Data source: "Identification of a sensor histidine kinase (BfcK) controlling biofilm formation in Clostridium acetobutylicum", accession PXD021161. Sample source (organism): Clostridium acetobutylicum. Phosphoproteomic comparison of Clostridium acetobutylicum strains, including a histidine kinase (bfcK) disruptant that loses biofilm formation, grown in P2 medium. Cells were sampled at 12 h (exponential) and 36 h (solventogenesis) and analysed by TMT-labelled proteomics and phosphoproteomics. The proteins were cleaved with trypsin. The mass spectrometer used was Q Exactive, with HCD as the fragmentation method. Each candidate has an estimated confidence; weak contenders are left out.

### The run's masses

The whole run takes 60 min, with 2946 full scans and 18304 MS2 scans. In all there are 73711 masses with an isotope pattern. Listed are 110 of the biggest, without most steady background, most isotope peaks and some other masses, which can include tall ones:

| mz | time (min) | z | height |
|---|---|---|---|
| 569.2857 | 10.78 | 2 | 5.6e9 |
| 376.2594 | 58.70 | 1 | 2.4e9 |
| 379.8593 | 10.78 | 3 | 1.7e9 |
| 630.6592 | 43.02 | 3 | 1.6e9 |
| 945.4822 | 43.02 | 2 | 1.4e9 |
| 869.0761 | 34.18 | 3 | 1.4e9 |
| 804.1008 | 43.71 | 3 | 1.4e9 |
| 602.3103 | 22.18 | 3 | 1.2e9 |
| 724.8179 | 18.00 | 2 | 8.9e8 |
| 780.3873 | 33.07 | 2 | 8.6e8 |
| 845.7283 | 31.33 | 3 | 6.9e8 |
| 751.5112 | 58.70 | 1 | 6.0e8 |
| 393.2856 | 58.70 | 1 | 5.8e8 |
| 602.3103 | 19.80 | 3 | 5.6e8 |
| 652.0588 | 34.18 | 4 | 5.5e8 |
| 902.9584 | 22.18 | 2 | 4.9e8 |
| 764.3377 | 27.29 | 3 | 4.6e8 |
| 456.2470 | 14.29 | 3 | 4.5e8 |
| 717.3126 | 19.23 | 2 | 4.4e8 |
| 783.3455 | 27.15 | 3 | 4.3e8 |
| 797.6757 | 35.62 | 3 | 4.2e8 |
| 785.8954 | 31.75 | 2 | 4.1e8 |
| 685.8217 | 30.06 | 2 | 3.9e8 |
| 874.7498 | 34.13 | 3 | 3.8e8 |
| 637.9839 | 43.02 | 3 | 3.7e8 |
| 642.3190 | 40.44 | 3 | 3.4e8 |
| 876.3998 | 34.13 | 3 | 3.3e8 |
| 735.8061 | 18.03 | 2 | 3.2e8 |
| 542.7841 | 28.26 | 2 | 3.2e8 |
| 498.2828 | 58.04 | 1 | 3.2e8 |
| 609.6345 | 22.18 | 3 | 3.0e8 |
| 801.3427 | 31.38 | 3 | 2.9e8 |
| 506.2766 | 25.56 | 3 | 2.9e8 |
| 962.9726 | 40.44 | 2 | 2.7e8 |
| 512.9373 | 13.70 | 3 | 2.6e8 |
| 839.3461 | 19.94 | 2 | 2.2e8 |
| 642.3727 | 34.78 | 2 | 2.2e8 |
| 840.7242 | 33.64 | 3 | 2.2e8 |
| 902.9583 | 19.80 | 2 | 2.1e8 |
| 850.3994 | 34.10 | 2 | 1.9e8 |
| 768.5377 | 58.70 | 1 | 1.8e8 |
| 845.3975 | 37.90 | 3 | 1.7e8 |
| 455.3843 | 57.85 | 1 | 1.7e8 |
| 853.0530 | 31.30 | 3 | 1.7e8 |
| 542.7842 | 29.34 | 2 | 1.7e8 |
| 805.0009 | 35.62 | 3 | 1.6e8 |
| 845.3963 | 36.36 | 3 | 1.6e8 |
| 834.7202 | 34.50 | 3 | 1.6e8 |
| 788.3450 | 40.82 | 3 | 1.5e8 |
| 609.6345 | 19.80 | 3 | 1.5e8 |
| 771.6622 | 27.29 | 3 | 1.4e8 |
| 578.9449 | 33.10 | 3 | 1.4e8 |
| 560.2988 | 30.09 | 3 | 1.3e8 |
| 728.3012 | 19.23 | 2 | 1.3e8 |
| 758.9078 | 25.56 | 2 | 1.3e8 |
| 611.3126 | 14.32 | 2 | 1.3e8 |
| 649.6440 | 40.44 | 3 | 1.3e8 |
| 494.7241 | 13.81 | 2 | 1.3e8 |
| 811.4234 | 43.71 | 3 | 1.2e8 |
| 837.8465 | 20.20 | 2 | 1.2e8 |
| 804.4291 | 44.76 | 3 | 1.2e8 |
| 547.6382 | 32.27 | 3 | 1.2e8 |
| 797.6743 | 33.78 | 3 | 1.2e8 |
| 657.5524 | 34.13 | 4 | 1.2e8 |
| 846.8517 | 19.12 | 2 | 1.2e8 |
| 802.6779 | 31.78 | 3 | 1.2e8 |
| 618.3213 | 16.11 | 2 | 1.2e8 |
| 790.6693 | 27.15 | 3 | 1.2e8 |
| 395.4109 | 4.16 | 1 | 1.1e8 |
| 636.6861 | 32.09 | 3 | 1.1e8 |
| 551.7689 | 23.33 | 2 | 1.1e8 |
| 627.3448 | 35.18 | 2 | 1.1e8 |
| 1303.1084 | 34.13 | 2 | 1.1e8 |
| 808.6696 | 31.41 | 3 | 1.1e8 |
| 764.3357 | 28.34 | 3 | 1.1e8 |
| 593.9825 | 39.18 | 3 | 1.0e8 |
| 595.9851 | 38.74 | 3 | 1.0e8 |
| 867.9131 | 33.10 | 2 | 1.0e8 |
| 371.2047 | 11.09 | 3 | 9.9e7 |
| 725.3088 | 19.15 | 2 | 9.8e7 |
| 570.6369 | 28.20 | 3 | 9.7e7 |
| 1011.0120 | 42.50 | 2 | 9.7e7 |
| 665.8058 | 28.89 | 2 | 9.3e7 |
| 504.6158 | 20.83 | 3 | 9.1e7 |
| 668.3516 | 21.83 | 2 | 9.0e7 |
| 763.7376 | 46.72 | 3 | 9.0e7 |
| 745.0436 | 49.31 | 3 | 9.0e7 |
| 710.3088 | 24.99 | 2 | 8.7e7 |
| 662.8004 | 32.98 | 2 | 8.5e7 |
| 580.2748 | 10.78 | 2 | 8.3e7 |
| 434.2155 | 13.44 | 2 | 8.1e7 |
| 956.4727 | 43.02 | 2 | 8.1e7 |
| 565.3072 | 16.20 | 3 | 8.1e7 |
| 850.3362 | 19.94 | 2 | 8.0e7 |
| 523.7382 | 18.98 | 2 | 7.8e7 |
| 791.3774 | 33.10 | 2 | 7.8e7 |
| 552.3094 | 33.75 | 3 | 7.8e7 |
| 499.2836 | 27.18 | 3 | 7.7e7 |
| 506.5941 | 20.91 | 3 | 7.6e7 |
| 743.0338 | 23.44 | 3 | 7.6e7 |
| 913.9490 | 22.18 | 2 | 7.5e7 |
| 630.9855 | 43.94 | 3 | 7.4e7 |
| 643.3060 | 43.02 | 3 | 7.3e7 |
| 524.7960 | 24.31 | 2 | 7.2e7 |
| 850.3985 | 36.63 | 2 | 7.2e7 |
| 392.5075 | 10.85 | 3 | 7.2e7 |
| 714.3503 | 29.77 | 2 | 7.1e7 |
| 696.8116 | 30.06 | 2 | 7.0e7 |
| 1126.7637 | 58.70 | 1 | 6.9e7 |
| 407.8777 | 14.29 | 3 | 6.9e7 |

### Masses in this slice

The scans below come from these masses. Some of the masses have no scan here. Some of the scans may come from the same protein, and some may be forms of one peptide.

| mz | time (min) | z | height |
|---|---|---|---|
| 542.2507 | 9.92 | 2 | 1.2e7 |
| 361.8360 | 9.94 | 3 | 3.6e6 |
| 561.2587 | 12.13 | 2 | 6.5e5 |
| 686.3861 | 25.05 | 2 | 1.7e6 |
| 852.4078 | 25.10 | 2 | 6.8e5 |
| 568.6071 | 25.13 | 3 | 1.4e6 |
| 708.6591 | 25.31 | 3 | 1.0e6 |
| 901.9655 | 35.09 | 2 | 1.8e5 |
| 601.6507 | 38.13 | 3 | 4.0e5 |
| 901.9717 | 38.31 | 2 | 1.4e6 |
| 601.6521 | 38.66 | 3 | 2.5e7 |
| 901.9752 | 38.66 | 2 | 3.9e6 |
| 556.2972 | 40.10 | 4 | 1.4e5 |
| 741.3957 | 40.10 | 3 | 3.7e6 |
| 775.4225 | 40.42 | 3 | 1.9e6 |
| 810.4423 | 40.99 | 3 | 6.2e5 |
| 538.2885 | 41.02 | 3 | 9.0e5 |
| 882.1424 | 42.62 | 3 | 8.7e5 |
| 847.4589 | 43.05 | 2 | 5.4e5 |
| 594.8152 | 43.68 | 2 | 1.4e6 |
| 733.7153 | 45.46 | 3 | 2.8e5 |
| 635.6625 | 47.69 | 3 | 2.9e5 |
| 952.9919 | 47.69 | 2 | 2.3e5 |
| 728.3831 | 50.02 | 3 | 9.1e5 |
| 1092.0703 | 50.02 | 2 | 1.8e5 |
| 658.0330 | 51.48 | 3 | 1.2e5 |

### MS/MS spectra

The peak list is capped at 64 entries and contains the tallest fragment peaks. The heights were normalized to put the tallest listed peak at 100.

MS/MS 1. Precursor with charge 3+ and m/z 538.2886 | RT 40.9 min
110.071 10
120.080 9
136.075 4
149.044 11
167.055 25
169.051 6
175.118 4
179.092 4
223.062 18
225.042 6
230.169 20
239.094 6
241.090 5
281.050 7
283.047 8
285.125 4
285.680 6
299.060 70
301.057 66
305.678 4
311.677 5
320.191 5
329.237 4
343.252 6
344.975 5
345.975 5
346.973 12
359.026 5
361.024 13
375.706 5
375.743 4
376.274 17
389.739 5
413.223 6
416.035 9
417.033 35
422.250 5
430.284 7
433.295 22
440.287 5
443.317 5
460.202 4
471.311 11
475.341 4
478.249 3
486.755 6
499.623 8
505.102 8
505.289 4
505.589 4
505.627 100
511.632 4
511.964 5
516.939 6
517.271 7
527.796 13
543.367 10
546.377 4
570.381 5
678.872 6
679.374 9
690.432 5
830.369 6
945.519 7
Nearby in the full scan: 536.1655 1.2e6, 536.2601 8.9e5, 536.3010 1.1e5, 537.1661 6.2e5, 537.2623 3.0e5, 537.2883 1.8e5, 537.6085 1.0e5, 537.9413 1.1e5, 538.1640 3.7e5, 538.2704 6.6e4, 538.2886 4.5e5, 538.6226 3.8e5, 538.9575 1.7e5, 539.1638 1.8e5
Proposed peptide: [TMT6plex]-LSIFGES[Phospho]HGK[TMT6plex] (prob. 99%)
Protein: Chorismate synthase (aroC, Q97KM1)
Peak assignments: {"Imm-H": 110.071, "Imm-F": 120.080, "cleaved tag": 230.169, "y3^2": 285.680, "y4-H3PO4^2": 320.191, "b1": 343.252, "y1": 376.274, "y6-H3PO4^2": 413.223, "b2": 430.284, "y2": 433.295, "y7-H3PO4^2": 486.755, "parent-H3PO4^3": 505.627, "b3": 543.367, "b4": 690.432, "b7-H3PO4": 945.519}

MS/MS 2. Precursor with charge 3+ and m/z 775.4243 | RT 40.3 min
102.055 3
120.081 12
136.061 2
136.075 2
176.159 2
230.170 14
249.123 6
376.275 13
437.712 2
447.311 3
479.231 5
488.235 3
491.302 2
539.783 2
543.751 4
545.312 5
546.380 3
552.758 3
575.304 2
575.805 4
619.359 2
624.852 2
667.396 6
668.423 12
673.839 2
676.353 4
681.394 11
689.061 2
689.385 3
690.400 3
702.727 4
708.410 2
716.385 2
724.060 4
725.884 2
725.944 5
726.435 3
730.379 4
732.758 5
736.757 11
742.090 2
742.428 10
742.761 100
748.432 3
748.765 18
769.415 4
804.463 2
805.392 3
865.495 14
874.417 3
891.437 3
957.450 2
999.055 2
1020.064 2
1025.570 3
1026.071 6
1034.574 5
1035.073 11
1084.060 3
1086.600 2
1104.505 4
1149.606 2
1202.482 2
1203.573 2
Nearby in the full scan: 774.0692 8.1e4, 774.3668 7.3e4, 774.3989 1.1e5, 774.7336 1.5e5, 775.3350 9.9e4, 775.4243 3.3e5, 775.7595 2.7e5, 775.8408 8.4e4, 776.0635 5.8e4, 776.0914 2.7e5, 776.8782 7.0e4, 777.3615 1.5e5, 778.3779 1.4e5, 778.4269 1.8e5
Proposed peptide: [TMT6plex]-GYGLS[Phospho]SDK[TMT6plex]LPTGYAK[TMT6plex] (prob. 70%) / [TMT6plex]-GYGLSS[Phospho]DK[TMT6plex]LPTGYAK[TMT6plex] (prob. 30%)
Localization is not certain.
Protein: Transmembrane protein (CA_C2985, Q97EX1)
Peak assignments (first sequence): {"Imm-Y": 136.075, "cleaved tag": 230.170, "y1": 376.275, "y2": 447.311, "b8-H3PO4^2": 624.852, "y4": 667.396, "y8^2": 668.423, "b8^2": 673.839, "b9-H3PO4^2": 681.394, "b5-H3PO4": 689.385, "b9^2": 730.379, "parent-H3PO4^3": 742.761, "parent-H2O^3": 769.415, "y6": 865.495, "b7-H3PO4": 891.437}

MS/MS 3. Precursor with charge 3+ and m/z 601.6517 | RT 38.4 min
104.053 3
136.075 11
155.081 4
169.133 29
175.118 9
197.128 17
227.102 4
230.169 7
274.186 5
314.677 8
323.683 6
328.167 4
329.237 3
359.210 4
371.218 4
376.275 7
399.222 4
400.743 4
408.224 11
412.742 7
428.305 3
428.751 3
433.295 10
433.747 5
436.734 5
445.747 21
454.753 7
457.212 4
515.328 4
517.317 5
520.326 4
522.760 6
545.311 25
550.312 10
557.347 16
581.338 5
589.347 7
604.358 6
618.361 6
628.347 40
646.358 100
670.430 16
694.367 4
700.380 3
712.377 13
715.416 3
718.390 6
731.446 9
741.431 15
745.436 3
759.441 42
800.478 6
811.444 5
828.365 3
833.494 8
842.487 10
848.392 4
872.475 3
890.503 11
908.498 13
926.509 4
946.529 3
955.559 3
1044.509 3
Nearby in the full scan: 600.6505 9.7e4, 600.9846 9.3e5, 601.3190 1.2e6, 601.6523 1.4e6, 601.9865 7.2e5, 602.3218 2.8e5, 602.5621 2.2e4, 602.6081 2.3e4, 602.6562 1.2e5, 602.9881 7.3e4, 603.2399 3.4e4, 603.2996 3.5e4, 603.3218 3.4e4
Proposed peptide: [TMT6plex]-VVEIYGPES[Phospho]SGK[TMT6plex] (prob. 95%)
Protein: Protein RecA (recA, P58254)
Peak assignments: {"Imm-Y": 136.075, "cleaved tag": 230.169, "b1": 329.237, "y1": 376.275, "y6-H3PO4^2": 408.224, "b2": 428.305, "y2": 433.295, "y7-H3PO4^2": 436.734, "y6^2": 457.212, "y3": 520.326, "b3": 557.347, "y4-H3PO4": 589.347, "b4": 670.430, "y5-H3PO4": 718.390, "b5": 833.494}

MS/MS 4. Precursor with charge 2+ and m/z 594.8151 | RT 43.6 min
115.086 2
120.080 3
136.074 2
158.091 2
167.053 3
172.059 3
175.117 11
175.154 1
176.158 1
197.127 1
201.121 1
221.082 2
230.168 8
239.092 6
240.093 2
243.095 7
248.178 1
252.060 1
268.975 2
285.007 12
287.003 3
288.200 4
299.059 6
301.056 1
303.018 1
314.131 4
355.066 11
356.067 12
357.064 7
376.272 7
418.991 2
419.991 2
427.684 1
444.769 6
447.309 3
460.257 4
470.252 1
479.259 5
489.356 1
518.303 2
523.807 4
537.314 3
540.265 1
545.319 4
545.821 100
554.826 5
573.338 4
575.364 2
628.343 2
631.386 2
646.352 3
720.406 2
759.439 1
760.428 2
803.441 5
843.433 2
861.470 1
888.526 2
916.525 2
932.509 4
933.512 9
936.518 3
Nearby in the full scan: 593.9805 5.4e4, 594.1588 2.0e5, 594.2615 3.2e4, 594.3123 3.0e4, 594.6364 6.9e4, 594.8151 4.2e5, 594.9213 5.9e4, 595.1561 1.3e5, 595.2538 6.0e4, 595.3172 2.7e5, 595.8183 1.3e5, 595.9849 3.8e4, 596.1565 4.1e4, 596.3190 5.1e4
Proposed peptide: [TMT6plex]-TELFT[Phospho]LR (prob. 99%)
Protein: Large ribosomal subunit protein uL29 (rpmC, Q97EI6)
Peak assignments: {"Imm-F": 120.080, "y1-NH3": 158.091, "y1": 175.117, "cleaved tag": 230.168, "y2": 288.200, "b2": 460.257, "y4-H3PO4": 518.303, "parent-H3PO4^2": 545.821, "b3": 573.338, "y5-H3PO4": 631.386, "b4": 720.406, "y6-H3PO4": 760.428, "b5-H3PO4": 803.441, "b6-H3PO4": 916.525}

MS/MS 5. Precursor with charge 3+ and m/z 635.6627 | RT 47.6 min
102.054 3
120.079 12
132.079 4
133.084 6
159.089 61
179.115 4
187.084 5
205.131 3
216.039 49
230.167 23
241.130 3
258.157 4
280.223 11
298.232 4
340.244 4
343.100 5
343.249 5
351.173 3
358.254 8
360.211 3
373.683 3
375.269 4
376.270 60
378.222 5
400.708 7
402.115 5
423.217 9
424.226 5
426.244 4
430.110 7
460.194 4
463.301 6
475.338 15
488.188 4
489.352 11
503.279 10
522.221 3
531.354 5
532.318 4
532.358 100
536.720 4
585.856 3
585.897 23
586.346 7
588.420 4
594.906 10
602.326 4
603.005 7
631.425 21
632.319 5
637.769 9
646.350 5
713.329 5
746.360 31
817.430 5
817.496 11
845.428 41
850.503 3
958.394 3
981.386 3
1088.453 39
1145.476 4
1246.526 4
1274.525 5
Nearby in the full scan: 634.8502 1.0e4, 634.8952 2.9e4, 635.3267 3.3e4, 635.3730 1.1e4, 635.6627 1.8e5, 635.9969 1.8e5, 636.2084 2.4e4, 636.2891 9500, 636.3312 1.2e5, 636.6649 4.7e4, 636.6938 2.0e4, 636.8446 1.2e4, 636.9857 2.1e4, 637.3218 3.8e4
Proposed peptide: [TMT6plex]-LC[Carbamidomethyl]ENVY[Phospho]WVGVK[TMT6plex] (prob. 99%)
Protein: Flavo-diiron protein FprA1 (fprA1, Q97K92)
Peak assignments: {"Imm-E": 102.054, "Imm-W": 159.089, "Imm-Y(ph)": 216.039, "cleaved tag": 230.167, "internal VY[Phospho]": 343.100, "b1": 343.249, "y1": 376.270, "internal Y[Phospho]W-CO": 402.115, "internal Y[Phospho]W": 430.110, "y2": 475.338, "b2": 503.279, "y3": 532.358, "y4": 631.425, "b3": 632.319, "b4": 746.360, "a5": 817.430, "y5": 817.496, "b5": 845.428, "b6": 1088.453, "b7": 1274.525}

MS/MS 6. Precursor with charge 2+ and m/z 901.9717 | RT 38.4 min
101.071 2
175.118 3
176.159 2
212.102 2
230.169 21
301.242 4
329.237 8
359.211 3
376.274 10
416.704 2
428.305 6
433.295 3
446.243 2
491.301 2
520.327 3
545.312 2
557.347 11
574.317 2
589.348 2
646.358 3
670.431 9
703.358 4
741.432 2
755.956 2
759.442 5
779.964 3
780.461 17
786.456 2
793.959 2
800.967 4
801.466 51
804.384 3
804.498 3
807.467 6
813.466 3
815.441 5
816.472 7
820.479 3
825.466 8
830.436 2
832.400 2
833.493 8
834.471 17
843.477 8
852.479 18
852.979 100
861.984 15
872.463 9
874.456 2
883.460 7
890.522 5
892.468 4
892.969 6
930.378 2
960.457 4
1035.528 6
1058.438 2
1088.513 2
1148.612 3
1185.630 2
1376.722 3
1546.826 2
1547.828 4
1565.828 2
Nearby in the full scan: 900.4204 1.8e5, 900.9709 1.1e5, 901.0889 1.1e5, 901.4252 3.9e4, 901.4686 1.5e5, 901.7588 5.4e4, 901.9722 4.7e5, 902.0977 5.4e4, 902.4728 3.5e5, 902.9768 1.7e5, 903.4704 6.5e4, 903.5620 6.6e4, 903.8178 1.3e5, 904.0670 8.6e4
Same neutral mass as scan 3, in a different charge state and at about the same time. Shared peaks include scan 3's b1, b2, b3, b4, b5, y1, y2 and y3.
Proposed peptide: [TMT6plex]-VVEIYGPES[Phospho]SGK[TMT6plex] (prob. 98%)
Protein: Protein RecA (recA, P58254)
Peak assignments: {"cleaved tag": 230.169, "a1": 301.242, "b1": 329.237, "y1": 376.274, "b2": 428.305, "y2": 433.295, "y3": 520.327, "b3": 557.347, "y4-H3PO4": 589.348, "b4": 670.431, "y6-H3PO4": 815.441, "b5": 833.493, "parent-H3PO4^2": 852.979, "y7-H3PO4": 872.463, "b6": 890.522, "parent-H2O^2": 892.969, "y8-H3PO4": 1035.528, "y9-H3PO4": 1148.612, "b9-H3PO4": 1185.630, "y11-H3PO4": 1376.722}

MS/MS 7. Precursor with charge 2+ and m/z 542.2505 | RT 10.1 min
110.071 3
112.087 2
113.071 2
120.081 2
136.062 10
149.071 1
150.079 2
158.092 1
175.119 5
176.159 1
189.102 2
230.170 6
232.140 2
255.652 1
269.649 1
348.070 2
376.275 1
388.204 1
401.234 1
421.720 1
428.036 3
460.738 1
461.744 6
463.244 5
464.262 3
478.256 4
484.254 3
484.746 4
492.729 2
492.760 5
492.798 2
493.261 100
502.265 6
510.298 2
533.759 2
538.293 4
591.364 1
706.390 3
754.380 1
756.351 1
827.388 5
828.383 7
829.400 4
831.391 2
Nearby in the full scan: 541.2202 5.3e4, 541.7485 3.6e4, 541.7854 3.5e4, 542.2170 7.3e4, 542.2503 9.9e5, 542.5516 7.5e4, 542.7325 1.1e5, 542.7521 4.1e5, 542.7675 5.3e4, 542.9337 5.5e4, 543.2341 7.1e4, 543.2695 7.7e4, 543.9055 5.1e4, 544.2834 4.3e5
Proposed peptide: [TMT6plex]-GGGHFS[Phospho]GR (prob. 98%)
Protein: Chorismate synthase (aroC, Q97KM1)
Peak assignments: {"Imm-H": 110.071, "Imm-R-NH3": 112.087, "Imm-F": 120.081, "y1-NH3": 158.092, "y1": 175.119, "cleaved tag": 230.170, "y2": 232.140, "b4^2": 269.649, "b3": 401.234, "parent-H3PO4^2": 493.261, "a4": 510.298, "b4": 538.293, "b6-H3PO4": 754.380}

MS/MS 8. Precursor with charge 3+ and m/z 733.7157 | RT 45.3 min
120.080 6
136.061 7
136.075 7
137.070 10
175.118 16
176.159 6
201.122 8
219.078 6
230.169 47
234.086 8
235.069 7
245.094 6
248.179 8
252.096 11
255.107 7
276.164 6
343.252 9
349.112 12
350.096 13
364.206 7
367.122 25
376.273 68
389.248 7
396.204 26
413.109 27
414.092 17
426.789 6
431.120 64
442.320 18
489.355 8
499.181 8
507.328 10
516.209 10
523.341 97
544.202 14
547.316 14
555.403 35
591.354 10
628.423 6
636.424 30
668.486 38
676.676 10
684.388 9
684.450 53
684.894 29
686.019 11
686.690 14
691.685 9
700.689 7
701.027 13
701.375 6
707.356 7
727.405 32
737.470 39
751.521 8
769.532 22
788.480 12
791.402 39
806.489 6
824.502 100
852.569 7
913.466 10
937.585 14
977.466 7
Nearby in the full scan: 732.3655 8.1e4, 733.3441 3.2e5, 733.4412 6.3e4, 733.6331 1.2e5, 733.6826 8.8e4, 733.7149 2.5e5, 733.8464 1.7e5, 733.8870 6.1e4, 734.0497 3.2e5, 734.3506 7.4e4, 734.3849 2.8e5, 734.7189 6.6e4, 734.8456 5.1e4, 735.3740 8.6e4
Proposed peptide: [TMT6plex]-IVIITT[Phospho]GSQGEPM[Oxidation]SALTR (prob. 75%) / [TMT6plex]-IVIITTGS[Phospho]QGEPM[Oxidation]SALTR (prob. 20%)
Localization is not certain.
Protein: Ribonuclease J (rnj, Q97IF8)
Peak assignments (first sequence): {"y1": 175.118, "cleaved tag": 230.169, "y2": 276.164, "b1": 343.252, "y7-CH4SO^2": 364.206, "y3": 389.248, "y7^2": 396.204, "b2": 442.320, "y5": 547.316, "b3": 555.403, "b4": 668.486, "y7-CH4SO": 727.405, "b5-H2O": 751.521, "b5": 769.532, "y7": 791.402, "b6-H3PO4": 852.569, "y9-CH4SO": 913.466, "y9": 977.466}

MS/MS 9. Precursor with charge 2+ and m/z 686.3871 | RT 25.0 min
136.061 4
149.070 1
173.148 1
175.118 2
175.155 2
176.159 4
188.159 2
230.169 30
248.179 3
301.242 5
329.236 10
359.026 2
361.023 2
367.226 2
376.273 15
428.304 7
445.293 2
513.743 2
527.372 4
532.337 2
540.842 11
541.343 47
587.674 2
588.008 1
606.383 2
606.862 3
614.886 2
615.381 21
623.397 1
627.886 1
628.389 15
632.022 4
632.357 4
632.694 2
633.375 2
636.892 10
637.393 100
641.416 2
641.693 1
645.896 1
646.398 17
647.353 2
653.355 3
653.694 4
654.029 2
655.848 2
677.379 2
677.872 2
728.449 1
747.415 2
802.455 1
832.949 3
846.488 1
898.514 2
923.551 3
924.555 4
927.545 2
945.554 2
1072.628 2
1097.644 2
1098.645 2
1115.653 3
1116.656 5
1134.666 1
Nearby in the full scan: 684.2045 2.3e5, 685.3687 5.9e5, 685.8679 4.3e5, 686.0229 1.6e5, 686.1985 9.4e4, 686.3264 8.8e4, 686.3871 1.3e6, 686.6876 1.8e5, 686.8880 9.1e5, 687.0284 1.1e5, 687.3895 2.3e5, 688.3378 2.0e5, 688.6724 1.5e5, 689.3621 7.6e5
Proposed peptide: [TMT6plex]-VVVNSTS[Phospho]K[TMT6plex] (prob. 80%) / [TMT6plex]-VVVNST[Phospho]SK[TMT6plex] (prob. 15%)
Localization is not certain.
Protein: Uncharacterized protein (CA_C1541, Q97IU9)
Peak assignments (first sequence): {"cleaved tag": 230.169, "a1": 301.242, "b1": 329.236, "y1": 376.273, "b2": 428.304, "y2-H3PO4": 445.293, "b3": 527.372, "y4-H3PO4": 633.375, "parent-H3PO4^2": 637.393, "b4": 641.416, "parent-H2O^2": 677.379, "parent-NH3^2": 677.872, "b5": 728.449, "y5-H3PO4": 747.415, "y6-H3PO4": 846.488, "b7-H3PO4": 898.514, "y7-H3PO4": 945.554}

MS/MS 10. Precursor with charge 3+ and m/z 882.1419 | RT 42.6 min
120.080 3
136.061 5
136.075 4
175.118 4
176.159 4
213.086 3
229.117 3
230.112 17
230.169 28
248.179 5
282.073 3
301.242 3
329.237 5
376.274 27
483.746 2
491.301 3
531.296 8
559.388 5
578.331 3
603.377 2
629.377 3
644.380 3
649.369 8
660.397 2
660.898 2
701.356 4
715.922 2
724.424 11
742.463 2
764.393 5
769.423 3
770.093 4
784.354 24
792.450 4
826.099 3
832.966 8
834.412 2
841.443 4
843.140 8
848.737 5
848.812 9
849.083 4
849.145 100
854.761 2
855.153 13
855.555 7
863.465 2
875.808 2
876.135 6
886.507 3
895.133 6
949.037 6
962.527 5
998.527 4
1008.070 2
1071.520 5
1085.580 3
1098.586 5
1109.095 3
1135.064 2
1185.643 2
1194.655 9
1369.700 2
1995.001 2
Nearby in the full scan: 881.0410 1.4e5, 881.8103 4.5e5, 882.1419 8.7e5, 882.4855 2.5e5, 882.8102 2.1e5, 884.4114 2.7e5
Proposed peptide: [TMT6plex]-VSDILEET[Phospho]QK[TMT6plex]VVDASDK[TMT6plex] as its M+1 isotope (prob. 99%)
Protein: Uncharacterized protein (CA_C1541, Q97IU9)
Peak assignments: {"internal DI": 229.117, "cleaved tag": 230.169, "a1": 301.242, "b1": 329.237, "y1": 376.274, "y2": 491.301, "b3": 531.296, "y3": 578.331, "b4": 644.380, "y4": 649.369, "y8^2": 660.397, "y8^2 iso1": 660.898, "y9-NH3^2": 715.922, "y9^2": 724.424, "y5": 764.393, "b10-H3PO4^2": 792.450, "b10^2": 841.443, "parent-H3PO4^3": 849.145, "y6": 863.465, "parent-H2O^3": 875.808, "parent-NH3^3": 876.135, "b6": 886.507, "b13-H3PO4^2": 949.037, "y7": 962.527, "y14-H3PO4^2": 1008.070, "b16-H3PO4^2": 1085.580, "b8-H3PO4": 1098.586, "y16-H3PO4^2": 1109.095}

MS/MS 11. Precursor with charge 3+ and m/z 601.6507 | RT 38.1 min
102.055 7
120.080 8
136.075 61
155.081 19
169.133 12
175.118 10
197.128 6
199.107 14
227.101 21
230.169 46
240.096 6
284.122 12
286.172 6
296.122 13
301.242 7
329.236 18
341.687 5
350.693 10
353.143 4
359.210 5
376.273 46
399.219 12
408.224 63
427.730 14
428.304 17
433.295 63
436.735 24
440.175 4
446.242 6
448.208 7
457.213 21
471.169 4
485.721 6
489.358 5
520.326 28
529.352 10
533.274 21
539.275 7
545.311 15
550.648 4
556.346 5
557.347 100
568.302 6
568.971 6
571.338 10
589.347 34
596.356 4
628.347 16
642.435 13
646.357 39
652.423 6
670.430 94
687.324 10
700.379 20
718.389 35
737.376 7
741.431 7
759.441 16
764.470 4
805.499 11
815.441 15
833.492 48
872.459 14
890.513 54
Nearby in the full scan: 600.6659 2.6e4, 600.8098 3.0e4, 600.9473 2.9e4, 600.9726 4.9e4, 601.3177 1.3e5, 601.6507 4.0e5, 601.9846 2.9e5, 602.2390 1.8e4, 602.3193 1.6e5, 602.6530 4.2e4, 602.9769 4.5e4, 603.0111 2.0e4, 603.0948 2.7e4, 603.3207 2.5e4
Same neutral mass as scan 6, at another charge and at about the same time. The peaks in common include that scan's b2, b3, b4, b5, b6, y1, y2 and y3.
Proposed peptide: [TMT6plex]-VVEIYGPES[Phospho]SGK[TMT6plex] (prob. 95%)
Protein: Protein RecA (recA, P58254)
Peak assignments: {"Imm-E": 102.055, "Imm-Y": 136.075, "internal GP": 155.081, "internal PE-CO": 199.107, "internal PE": 227.101, "cleaved tag": 230.169, "internal GPE": 284.122, "a1": 301.242, "b1": 329.236, "y1": 376.273, "y6-H3PO4^2": 408.224, "b2": 428.304, "y2": 433.295, "y7-H3PO4^2": 436.735, "y6-H2O^2": 448.208, "y6^2": 457.213, "y7^2": 485.721, "y3": 520.326, "a3": 529.352, "b3": 557.347, "y4-H3PO4": 589.347, "a4": 642.435, "b4-H2O": 652.423, "b4": 670.430, "y4": 687.324, "y5-H3PO4": 718.389, "a5": 805.499, "y6-H3PO4": 815.441, "b5": 833.492, "y7-H3PO4": 872.459, "b6": 890.513}

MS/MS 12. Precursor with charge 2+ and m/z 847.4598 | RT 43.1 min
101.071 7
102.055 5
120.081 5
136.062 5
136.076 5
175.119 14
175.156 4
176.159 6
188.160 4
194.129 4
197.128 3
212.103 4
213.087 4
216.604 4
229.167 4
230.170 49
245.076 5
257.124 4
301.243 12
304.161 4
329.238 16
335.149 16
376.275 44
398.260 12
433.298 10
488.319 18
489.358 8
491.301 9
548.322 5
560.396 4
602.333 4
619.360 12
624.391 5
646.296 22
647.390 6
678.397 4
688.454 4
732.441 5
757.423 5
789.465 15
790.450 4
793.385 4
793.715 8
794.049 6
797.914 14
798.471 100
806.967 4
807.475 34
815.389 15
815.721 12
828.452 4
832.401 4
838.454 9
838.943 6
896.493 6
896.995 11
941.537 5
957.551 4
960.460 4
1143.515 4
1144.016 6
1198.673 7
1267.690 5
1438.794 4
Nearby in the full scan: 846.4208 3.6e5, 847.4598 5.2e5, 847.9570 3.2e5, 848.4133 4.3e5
Proposed peptide: [TMT6plex]-VS[Phospho]GTVIAGPDIISR (prob. 95%)
Protein: Ribonuclease J (rnj, Q97IF8)
Peak assignments: {"y1": 175.119, "cleaved tag": 230.170, "a1": 301.243, "b1": 329.238, "b2-H3PO4": 398.260, "y4": 488.319, "y7": 757.423, "parent-H3PO4^2": 798.471, "y8": 828.452, "parent-H2O^2": 838.454, "parent-NH3^2": 838.943, "y9": 941.537, "y12": 1198.673, "y13-H3PO4": 1267.690}

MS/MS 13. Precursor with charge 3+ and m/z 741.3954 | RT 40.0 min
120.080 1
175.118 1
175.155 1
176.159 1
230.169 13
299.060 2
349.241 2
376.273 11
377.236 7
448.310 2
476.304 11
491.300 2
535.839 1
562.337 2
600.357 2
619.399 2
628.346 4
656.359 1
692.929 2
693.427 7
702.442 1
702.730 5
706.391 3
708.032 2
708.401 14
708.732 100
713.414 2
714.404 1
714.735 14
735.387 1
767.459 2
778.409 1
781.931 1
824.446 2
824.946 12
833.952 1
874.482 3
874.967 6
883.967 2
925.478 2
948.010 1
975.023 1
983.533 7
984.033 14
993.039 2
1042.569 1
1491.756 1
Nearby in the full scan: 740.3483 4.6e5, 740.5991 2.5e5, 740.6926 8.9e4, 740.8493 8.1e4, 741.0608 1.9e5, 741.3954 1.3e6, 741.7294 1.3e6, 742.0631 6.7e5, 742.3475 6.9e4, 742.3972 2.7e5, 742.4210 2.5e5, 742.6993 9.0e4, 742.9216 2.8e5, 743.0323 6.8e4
Proposed peptide: [TMT6plex]-FVPAS[Phospho]K[TMT6plex]EFSEADK[TMT6plex] (prob. 99%)
Protein: Flavo-diiron protein FprA1 (fprA1, Q97K92)
Peak assignments: {"Imm-F": 120.080, "cleaved tag": 230.169, "a1": 349.241, "y1": 376.273, "b1": 377.236, "a2": 448.310, "b2": 476.304, "y2": 491.300, "b6-H3PO4^2": 535.839, "y3": 562.337, "b7-H3PO4^2": 600.357, "y8^2": 706.391, "parent-H3PO4^3": 708.732, "b5-H3PO4": 713.414, "parent-H2O^3": 735.387, "y5": 778.409, "b10-H3PO4^2": 781.931, "y11-H3PO4^2": 824.946, "y12-H3PO4^2": 874.482, "b12-H3PO4^2": 874.967, "y6": 925.478}

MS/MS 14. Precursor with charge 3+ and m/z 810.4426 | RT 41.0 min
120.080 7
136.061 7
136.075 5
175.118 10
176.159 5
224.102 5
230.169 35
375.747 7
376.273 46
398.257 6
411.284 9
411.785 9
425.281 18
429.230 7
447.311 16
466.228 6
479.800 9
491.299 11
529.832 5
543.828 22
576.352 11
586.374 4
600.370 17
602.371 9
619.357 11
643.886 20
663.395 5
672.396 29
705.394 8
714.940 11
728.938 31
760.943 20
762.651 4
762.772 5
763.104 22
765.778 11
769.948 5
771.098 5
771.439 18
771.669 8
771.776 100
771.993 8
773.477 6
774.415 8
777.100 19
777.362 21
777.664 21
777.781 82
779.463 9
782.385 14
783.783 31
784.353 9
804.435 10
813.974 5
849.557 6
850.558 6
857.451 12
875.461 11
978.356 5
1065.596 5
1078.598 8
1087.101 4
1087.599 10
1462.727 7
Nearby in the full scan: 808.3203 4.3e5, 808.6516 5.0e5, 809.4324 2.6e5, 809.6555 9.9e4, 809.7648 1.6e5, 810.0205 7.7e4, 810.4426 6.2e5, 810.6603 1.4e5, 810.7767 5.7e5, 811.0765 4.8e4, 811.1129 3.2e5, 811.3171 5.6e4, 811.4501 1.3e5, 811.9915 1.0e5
Proposed peptide: [TMT6plex]-EK[TMT6plex]LEQLSGLTS[Phospho]EEAK[TMT6plex] (prob. 95%)
Protein: Ribonuclease Y (rny, Q97I38)
Peak assignments: {"cleaved tag": 230.169, "y1": 376.273, "y2": 447.311, "b4^2": 479.800, "b5^2": 543.828, "y3": 576.352, "b6^2": 600.370, "b7^2": 643.886, "b8-H2O^2": 663.395, "b8^2": 672.396, "y4": 705.394, "b9^2": 728.938, "y5-H3PO4": 774.415, "parent-H3PO4^3": 777.781, "b10^2": 779.463, "parent-H2O^3": 804.435, "b11-H3PO4^2": 813.974, "y6-H3PO4": 875.461}

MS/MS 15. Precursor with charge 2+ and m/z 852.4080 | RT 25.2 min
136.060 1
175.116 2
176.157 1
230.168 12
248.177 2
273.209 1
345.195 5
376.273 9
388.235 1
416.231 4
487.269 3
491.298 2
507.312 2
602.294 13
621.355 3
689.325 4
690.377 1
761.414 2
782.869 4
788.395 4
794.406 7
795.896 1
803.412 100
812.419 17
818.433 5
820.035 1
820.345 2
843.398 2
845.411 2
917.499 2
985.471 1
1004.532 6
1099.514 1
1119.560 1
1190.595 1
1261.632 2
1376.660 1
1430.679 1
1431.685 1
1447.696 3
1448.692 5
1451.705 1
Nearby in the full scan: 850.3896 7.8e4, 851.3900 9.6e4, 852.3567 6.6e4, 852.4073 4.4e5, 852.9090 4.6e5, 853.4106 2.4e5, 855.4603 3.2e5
Proposed peptide: [TMT6plex]-DAADSVGAS[Phospho]NMK[TMT6plex] (prob. 99%)
Protein: Uncharacterized conserved protein, YqeY B.subtilis ortholog (CA_C1289, Q97JJ1)
Peak assignments: {"cleaved tag": 230.168, "b1": 345.195, "y1": 376.273, "a2": 388.235, "b2": 416.231, "b3": 487.269, "y2": 507.312, "b4": 602.294, "y3": 621.355, "b5": 689.325, "y4-H3PO4": 690.377, "y5-H3PO4": 761.414, "b6": 788.395, "parent-H3PO4^2": 803.412, "y6-H3PO4": 818.433, "parent-H2O^2": 843.398, "b7": 845.411, "y7-H3PO4": 917.499, "b9-H3PO4": 985.471, "y8-H3PO4": 1004.532, "b10-H3PO4": 1099.514, "y9-H3PO4": 1119.560, "y10-H3PO4": 1190.595, "y11-H3PO4": 1261.632}

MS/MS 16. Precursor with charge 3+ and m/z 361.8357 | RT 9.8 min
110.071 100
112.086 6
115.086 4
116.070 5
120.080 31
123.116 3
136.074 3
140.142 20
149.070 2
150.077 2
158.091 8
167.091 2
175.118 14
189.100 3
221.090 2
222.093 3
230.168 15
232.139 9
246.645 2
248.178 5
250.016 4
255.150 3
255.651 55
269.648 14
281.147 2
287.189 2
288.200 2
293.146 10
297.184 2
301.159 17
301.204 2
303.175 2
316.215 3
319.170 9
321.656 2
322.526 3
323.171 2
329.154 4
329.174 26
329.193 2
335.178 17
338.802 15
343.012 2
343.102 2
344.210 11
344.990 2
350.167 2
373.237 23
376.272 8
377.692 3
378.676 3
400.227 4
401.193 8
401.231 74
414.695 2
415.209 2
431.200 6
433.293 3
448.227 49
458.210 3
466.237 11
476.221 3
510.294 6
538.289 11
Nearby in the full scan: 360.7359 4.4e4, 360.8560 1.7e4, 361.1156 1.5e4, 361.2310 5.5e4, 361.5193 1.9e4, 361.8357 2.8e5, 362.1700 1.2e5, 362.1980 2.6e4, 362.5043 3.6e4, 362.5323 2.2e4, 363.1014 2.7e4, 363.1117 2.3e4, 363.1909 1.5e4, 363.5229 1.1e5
Same neutral mass as scan 7, in a different charge state and at about the same time. Shared peaks include scan 7's b3, b4, b4^2, y1 and y2.
Proposed peptide: [TMT6plex]-GGGHFS[Phospho]GR (prob. 99%)
Protein: Chorismate synthase (aroC, Q97KM1)
Peak assignments: {"Imm-H": 110.071, "Imm-R-NH3": 112.086, "Imm-F": 120.080, "y1-NH3": 158.091, "y1": 175.118, "cleaved tag": 230.168, "y2": 232.139, "b4^2": 269.648, "b1": 287.189, "y5-H3PO4^2": 293.146, "y3-H3PO4": 301.159, "a2": 316.215, "y6-H3PO4^2": 321.656, "parent-H3PO4^3": 329.174, "b2": 344.210, "y7-H3PO4^2": 350.167, "a3": 373.237, "b6-H3PO4^2": 377.692, "b3": 401.231, "y4-H3PO4": 448.227, "a4": 510.294, "b4": 538.289}

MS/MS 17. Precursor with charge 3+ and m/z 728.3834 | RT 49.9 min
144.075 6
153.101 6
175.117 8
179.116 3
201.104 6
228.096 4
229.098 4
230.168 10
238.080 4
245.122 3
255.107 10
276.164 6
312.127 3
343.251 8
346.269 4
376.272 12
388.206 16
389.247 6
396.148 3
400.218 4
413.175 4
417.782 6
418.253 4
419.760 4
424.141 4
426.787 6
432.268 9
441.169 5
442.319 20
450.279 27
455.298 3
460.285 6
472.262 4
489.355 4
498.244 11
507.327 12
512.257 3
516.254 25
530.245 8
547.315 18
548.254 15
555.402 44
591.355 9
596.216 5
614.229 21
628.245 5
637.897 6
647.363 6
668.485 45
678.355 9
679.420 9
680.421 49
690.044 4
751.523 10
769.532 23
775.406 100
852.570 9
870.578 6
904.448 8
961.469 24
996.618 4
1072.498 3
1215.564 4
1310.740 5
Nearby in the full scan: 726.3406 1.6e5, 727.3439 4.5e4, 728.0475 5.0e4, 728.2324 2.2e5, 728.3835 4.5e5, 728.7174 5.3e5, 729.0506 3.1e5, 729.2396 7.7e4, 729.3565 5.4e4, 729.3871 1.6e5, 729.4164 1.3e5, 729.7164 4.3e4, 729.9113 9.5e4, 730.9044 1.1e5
Proposed peptide: [TMT6plex]-IVIITTGS[Phospho]QGEPMSALTR (prob. 60%) / [TMT6plex]-IVIITT[Phospho]GSQGEPMSALTR (prob. 35%)
Localization is not certain.
Protein: Ribonuclease J (rnj, Q97IF8)
Peak assignments (first sequence): {"y1": 175.117, "internal PM-CO": 201.104, "internal PM": 229.098, "cleaved tag": 230.168, "y2": 276.164, "b1": 343.251, "y7^2": 388.206, "y3": 389.247, "b2": 442.319, "y4": 460.285, "y5": 547.315, "b3": 555.402, "b4": 668.485, "y6": 678.355, "b5-H2O": 751.523, "b5": 769.532, "y7": 775.406, "b6-H2O": 852.570, "b6": 870.578, "y8": 904.448, "y9": 961.469, "b8-H3PO4": 996.618, "y10-NH3": 1072.498, "y12-H3PO4": 1215.564, "b11-H3PO4": 1310.740}

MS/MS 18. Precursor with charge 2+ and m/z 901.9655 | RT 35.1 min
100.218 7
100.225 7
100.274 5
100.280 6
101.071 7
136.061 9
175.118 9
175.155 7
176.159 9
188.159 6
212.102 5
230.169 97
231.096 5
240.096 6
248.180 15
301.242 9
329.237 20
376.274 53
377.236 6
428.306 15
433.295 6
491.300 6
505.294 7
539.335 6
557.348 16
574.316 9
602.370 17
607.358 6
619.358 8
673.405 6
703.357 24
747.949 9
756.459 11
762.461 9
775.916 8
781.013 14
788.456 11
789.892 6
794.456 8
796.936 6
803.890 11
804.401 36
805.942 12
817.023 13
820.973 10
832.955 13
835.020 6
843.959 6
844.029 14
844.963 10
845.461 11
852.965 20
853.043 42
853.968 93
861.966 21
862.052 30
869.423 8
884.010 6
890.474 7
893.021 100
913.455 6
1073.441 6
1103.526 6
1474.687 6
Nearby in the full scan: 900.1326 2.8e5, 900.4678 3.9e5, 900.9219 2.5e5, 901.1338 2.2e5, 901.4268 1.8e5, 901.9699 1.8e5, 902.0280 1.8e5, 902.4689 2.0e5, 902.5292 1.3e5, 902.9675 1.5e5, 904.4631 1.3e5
Same precursor as scan 6, but 3 min earlier. A modification may sit on another residue here, which would move the fragments between the two sites. The peaks in common include scan 6's b1, b2, b3, y1 and y2.
Proposed peptide: [TMT6plex]-VVEIY[Phospho]GPESSGK[TMT6plex] (prob. 90%)
Protein: Protein RecA (recA, P58254)
Peak assignments: {"cleaved tag": 230.169, "a1": 301.242, "b1": 329.237, "y1": 376.274, "b2": 428.306, "y2": 433.295, "b3-H2O": 539.335, "b3": 557.348, "y4": 607.358, "y7": 890.474, "b5": 913.455, "y11": 1474.687}

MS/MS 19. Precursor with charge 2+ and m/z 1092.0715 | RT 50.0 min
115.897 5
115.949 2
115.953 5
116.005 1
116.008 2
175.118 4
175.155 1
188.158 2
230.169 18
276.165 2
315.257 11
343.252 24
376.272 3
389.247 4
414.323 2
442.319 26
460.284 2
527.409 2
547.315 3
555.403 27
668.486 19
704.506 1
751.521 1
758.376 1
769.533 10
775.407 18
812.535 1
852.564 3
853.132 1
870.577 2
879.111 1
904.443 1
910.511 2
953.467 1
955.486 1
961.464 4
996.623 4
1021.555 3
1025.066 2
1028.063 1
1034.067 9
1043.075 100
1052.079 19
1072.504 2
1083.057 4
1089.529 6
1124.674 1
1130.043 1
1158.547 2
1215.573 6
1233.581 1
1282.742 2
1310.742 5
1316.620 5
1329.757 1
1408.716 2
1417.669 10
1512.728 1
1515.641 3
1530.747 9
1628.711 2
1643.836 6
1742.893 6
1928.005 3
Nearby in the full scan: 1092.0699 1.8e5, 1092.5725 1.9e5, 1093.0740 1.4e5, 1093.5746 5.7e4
Proposed peptide: [TMT6plex]-IVIITTGS[Phospho]QGEPMSALTR (prob. 98%)
Protein: Ribonuclease J (rnj, Q97IF8)
Peak assignments: {"y1": 175.118, "cleaved tag": 230.169, "y2": 276.165, "a1": 315.257, "b1": 343.252, "y3": 389.247, "a2": 414.323, "b2": 442.319, "y4": 460.284, "a3": 527.409, "y5": 547.315, "b3": 555.403, "b4": 668.486, "b5-H2O": 751.521, "y7-NH3": 758.376, "b5": 769.533, "y7": 775.407, "b6-H2O": 852.564, "b6": 870.577, "y8": 904.443, "y9": 961.464, "b8-H3PO4": 996.623, "parent-H3PO4^2": 1043.075, "y10-NH3": 1072.504, "parent-H2O^2": 1083.057, "y10": 1089.529, "b9-H3PO4": 1124.674, "y11-H3PO4": 1158.547, "y12-H3PO4": 1215.573, "b11-H3PO4": 1310.742, "y13-H3PO4": 1316.620, "b11": 1408.716, "y14-H3PO4": 1417.669, "y14": 1515.641, "y15-H3PO4": 1530.747, "y15": 1628.711, "y16-H3PO4": 1643.836, "y17-H3PO4": 1742.893}

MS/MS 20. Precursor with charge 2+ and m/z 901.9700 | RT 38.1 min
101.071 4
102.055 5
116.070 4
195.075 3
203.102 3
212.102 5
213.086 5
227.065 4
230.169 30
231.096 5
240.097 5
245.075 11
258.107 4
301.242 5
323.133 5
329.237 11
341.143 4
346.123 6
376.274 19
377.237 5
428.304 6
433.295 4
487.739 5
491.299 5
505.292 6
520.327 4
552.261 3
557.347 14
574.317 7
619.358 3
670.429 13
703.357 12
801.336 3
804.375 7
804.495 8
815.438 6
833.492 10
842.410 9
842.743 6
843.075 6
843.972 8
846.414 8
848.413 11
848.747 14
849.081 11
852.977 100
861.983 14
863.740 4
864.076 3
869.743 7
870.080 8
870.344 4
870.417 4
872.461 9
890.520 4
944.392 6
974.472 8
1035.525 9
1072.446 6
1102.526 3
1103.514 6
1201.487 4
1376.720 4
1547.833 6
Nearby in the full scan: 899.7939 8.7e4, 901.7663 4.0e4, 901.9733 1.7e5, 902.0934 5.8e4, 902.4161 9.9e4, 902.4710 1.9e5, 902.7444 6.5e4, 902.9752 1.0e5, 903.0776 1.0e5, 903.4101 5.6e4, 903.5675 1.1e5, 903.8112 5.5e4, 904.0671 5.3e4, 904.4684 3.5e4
The same precursor as scan 6 and at about the same time. Shared peaks include scan 6's b2, b3, b4, b5, b6, y1, y2 and y3.
Proposed peptide: [TMT6plex]-VVEIYGPES[Phospho]SGK[TMT6plex] (prob. 95%)
Protein: Protein RecA (recA, P58254)
Peak assignments: {"Imm-E": 102.055, "cleaved tag": 230.169, "a1": 301.242, "b1": 329.237, "y1": 376.274, "b2": 428.304, "y2": 433.295, "y3": 520.327, "b3": 557.347, "b4": 670.429, "y6-H3PO4": 815.438, "b5": 833.492, "parent-H3PO4^2": 852.977, "y7-H3PO4": 872.461, "b6": 890.520, "y8-H3PO4": 1035.525, "y11-H3PO4": 1376.720}

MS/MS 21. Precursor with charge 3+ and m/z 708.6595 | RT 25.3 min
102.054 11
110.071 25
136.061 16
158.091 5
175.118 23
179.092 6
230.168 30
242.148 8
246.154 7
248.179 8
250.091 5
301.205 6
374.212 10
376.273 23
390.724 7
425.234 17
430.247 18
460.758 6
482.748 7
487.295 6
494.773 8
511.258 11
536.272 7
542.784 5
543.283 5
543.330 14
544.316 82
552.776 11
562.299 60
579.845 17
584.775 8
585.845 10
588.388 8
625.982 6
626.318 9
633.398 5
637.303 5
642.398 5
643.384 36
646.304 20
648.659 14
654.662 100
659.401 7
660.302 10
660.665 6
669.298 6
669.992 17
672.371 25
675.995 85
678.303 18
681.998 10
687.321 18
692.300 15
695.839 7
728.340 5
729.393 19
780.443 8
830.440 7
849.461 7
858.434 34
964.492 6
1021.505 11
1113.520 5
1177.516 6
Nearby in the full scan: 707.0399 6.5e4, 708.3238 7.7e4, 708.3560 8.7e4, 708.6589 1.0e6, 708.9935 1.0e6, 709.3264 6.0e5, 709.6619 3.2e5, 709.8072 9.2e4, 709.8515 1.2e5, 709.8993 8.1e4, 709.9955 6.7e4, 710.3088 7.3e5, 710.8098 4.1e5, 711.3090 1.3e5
Proposed peptide: [TMT6plex]-AEIEGEM[Oxidation]GDS[Phospho]HVGLQAR (prob. 99%)
Protein: Protein RecA (recA, P58254)
Peak assignments: {"Imm-E": 102.054, "Imm-H": 110.071, "y1-NH3": 158.091, "y1": 175.118, "cleaved tag": 230.168, "internal LQ": 242.148, "y2": 246.154, "b1": 301.205, "y3": 374.212, "y7^2": 390.724, "y8-H3PO4^2": 425.234, "b2": 430.247, "y9-H3PO4^2": 482.748, "y4": 487.295, "y10-H3PO4^2": 511.258, "b3": 543.330, "y5": 544.316, "y11-H3PO4^2": 584.775, "y6": 643.384, "b4": 672.371, "parent-H3PO4^3": 675.995, "parent-CH4SO^3": 687.321, "b11-H3PO4^2": 692.300, "b5": 729.393, "y7": 780.443, "a6": 830.440, "y8-H3PO4": 849.461, "b6": 858.434, "y9-H3PO4": 964.492, "y10-H3PO4": 1021.505, "b9-CH4SO": 1113.520, "b9": 1177.516}

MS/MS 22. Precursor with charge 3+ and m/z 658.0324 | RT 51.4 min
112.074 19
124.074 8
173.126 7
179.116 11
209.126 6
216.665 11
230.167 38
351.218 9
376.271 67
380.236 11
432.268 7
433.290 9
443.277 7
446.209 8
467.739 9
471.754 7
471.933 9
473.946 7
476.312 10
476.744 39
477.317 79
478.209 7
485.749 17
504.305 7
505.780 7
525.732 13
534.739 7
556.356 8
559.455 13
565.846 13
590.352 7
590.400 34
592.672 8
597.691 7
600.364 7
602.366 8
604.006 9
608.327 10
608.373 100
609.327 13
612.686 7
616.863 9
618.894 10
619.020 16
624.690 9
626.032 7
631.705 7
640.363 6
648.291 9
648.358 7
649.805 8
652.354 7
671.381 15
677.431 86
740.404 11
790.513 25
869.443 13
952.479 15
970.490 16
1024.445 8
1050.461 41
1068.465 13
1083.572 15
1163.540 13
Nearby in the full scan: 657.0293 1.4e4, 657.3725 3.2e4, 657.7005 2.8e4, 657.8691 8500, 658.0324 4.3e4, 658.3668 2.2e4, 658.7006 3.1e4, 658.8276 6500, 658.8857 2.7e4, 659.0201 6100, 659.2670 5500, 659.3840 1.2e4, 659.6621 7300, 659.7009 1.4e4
Proposed peptide: [TMT6plex]-VNIDS[Phospho]ETLISLTK[TMT6plex] as its M+1 isotope (prob. 99%)
Protein: Chorismate synthase (aroC, Q97KM1)
Peak assignments: {"cleaved tag": 230.167, "y1": 376.271, "b2": 443.277, "y2": 477.317, "b3": 556.356, "y3": 590.400, "b4": 671.381, "y4": 677.431, "b5-H3PO4": 740.404, "y5": 790.513, "b6-H3PO4": 869.443, "b7-H3PO4": 970.490, "b7-H2O": 1050.461, "b7": 1068.465, "b8-H3PO4": 1083.572, "b8-H2O": 1163.540}

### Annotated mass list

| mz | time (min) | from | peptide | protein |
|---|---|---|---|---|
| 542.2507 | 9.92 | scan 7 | [TMT6plex]-GGGHFS[Phospho]GR | aroC |
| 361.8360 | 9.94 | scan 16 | [TMT6plex]-GGGHFS[Phospho]GR | aroC |
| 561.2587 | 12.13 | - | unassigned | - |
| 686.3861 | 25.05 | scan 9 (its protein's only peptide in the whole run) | [TMT6plex]-VVVNSTS[Phospho]K[TMT6plex] (site uncertain) | Uncharacterized protein (Q97IU9) (rests on one peptide) |
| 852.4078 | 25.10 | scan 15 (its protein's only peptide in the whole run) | [TMT6plex]-DAADSVGAS[Phospho]NMK[TMT6plex] | Uncharacterized conserved protein, YqeY B.subtilis ortholog (Q97JJ1) (rests on one peptide) |
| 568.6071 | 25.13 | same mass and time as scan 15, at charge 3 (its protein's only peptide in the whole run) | [TMT6plex]-DAADSVGAS[Phospho]NMK[TMT6plex] | Uncharacterized conserved protein, YqeY B.subtilis ortholog (Q97JJ1) (rests on one peptide) |
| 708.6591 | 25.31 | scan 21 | [TMT6plex]-AEIEGEM[Oxidation]GDS[Phospho]HVGLQAR | recA |
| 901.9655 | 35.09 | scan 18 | [TMT6plex]-VVEIY[Phospho]GPESSGK[TMT6plex] | recA |
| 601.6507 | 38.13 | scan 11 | [TMT6plex]-VVEIYGPES[Phospho]SGK[TMT6plex] | recA |
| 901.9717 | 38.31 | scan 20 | [TMT6plex]-VVEIYGPES[Phospho]SGK[TMT6plex] | recA |
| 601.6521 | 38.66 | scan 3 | [TMT6plex]-VVEIYGPES[Phospho]SGK[TMT6plex] | recA |
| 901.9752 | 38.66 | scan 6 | [TMT6plex]-VVEIYGPES[Phospho]SGK[TMT6plex] | recA |
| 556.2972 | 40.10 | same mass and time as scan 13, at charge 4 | [TMT6plex]-FVPAS[Phospho]K[TMT6plex]EFSEADK[TMT6plex] | fprA1 |
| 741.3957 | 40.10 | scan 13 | [TMT6plex]-FVPAS[Phospho]K[TMT6plex]EFSEADK[TMT6plex] | fprA1 |
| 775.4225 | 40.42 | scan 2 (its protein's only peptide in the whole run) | [TMT6plex]-GYGLS[Phospho]SDK[TMT6plex]LPTGYAK[TMT6plex] (site uncertain) | Transmembrane protein (Q97EX1) (rests on one peptide) |
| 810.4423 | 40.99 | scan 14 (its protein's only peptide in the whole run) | [TMT6plex]-EK[TMT6plex]LEQLSGLTS[Phospho]EEAK[TMT6plex] | rny (rests on one peptide) |
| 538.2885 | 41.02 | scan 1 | [TMT6plex]-LSIFGES[Phospho]HGK[TMT6plex] | aroC |
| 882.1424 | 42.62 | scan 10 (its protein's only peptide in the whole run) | [TMT6plex]-VSDILEET[Phospho]QK[TMT6plex]VVDASDK[TMT6plex] as its M+1 isotope | Uncharacterized protein (Q97IU9) (rests on one peptide) |
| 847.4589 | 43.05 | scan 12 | [TMT6plex]-VS[Phospho]GTVIAGPDIISR | rnj |
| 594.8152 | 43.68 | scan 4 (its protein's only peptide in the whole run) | [TMT6plex]-TELFT[Phospho]LR | rpmC (rests on one peptide) |
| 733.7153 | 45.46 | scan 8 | [TMT6plex]-IVIITT[Phospho]GSQGEPM[Oxidation]SALTR (site uncertain) | rnj |
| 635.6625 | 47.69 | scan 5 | [TMT6plex]-LC[Carbamidomethyl]ENVY[Phospho]WVGVK[TMT6plex] | fprA1 |
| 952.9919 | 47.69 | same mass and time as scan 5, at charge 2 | [TMT6plex]-LC[Carbamidomethyl]ENVY[Phospho]WVGVK[TMT6plex] | fprA1 |
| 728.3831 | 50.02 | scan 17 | [TMT6plex]-IVIITTGS[Phospho]QGEPMSALTR (site uncertain) | rnj |
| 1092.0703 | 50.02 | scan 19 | [TMT6plex]-IVIITTGS[Phospho]QGEPMSALTR | rnj |
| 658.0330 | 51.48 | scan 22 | [TMT6plex]-VNIDS[Phospho]ETLISLTK[TMT6plex] as its M+1 isotope | aroC |

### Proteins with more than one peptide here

- Scans 1, 7, 16 and 22: 3 peptides of Chorismate synthase (aroC, Q97KM1). These scans cover residues 11-20, 122-129 and 170-182 of its 356 residues.
- Scans 3, 6, 11, 18, 20 and 21: 2 peptides of Protein RecA (recA, P58254). These scans cover residues 60-71 and 152-168 of its 349 residues.
- Scans 5 and 13: 2 peptides of Flavo-diiron protein FprA1 (fprA1, Q97K92). These scans cover residues 6-16 and 371-383 of its 392 residues.
- Scans 8, 12, 17 and 19: 2 peptides of Ribonuclease J (rnj, Q97IF8). These scans cover residues 293-310 and 476-489 of its 555 residues.
- Scans 9 and 10: 2 peptides of Uncharacterized protein (CA_C1541, Q97IU9). These scans cover residues 37-53 and 145-152 of its 152 residues.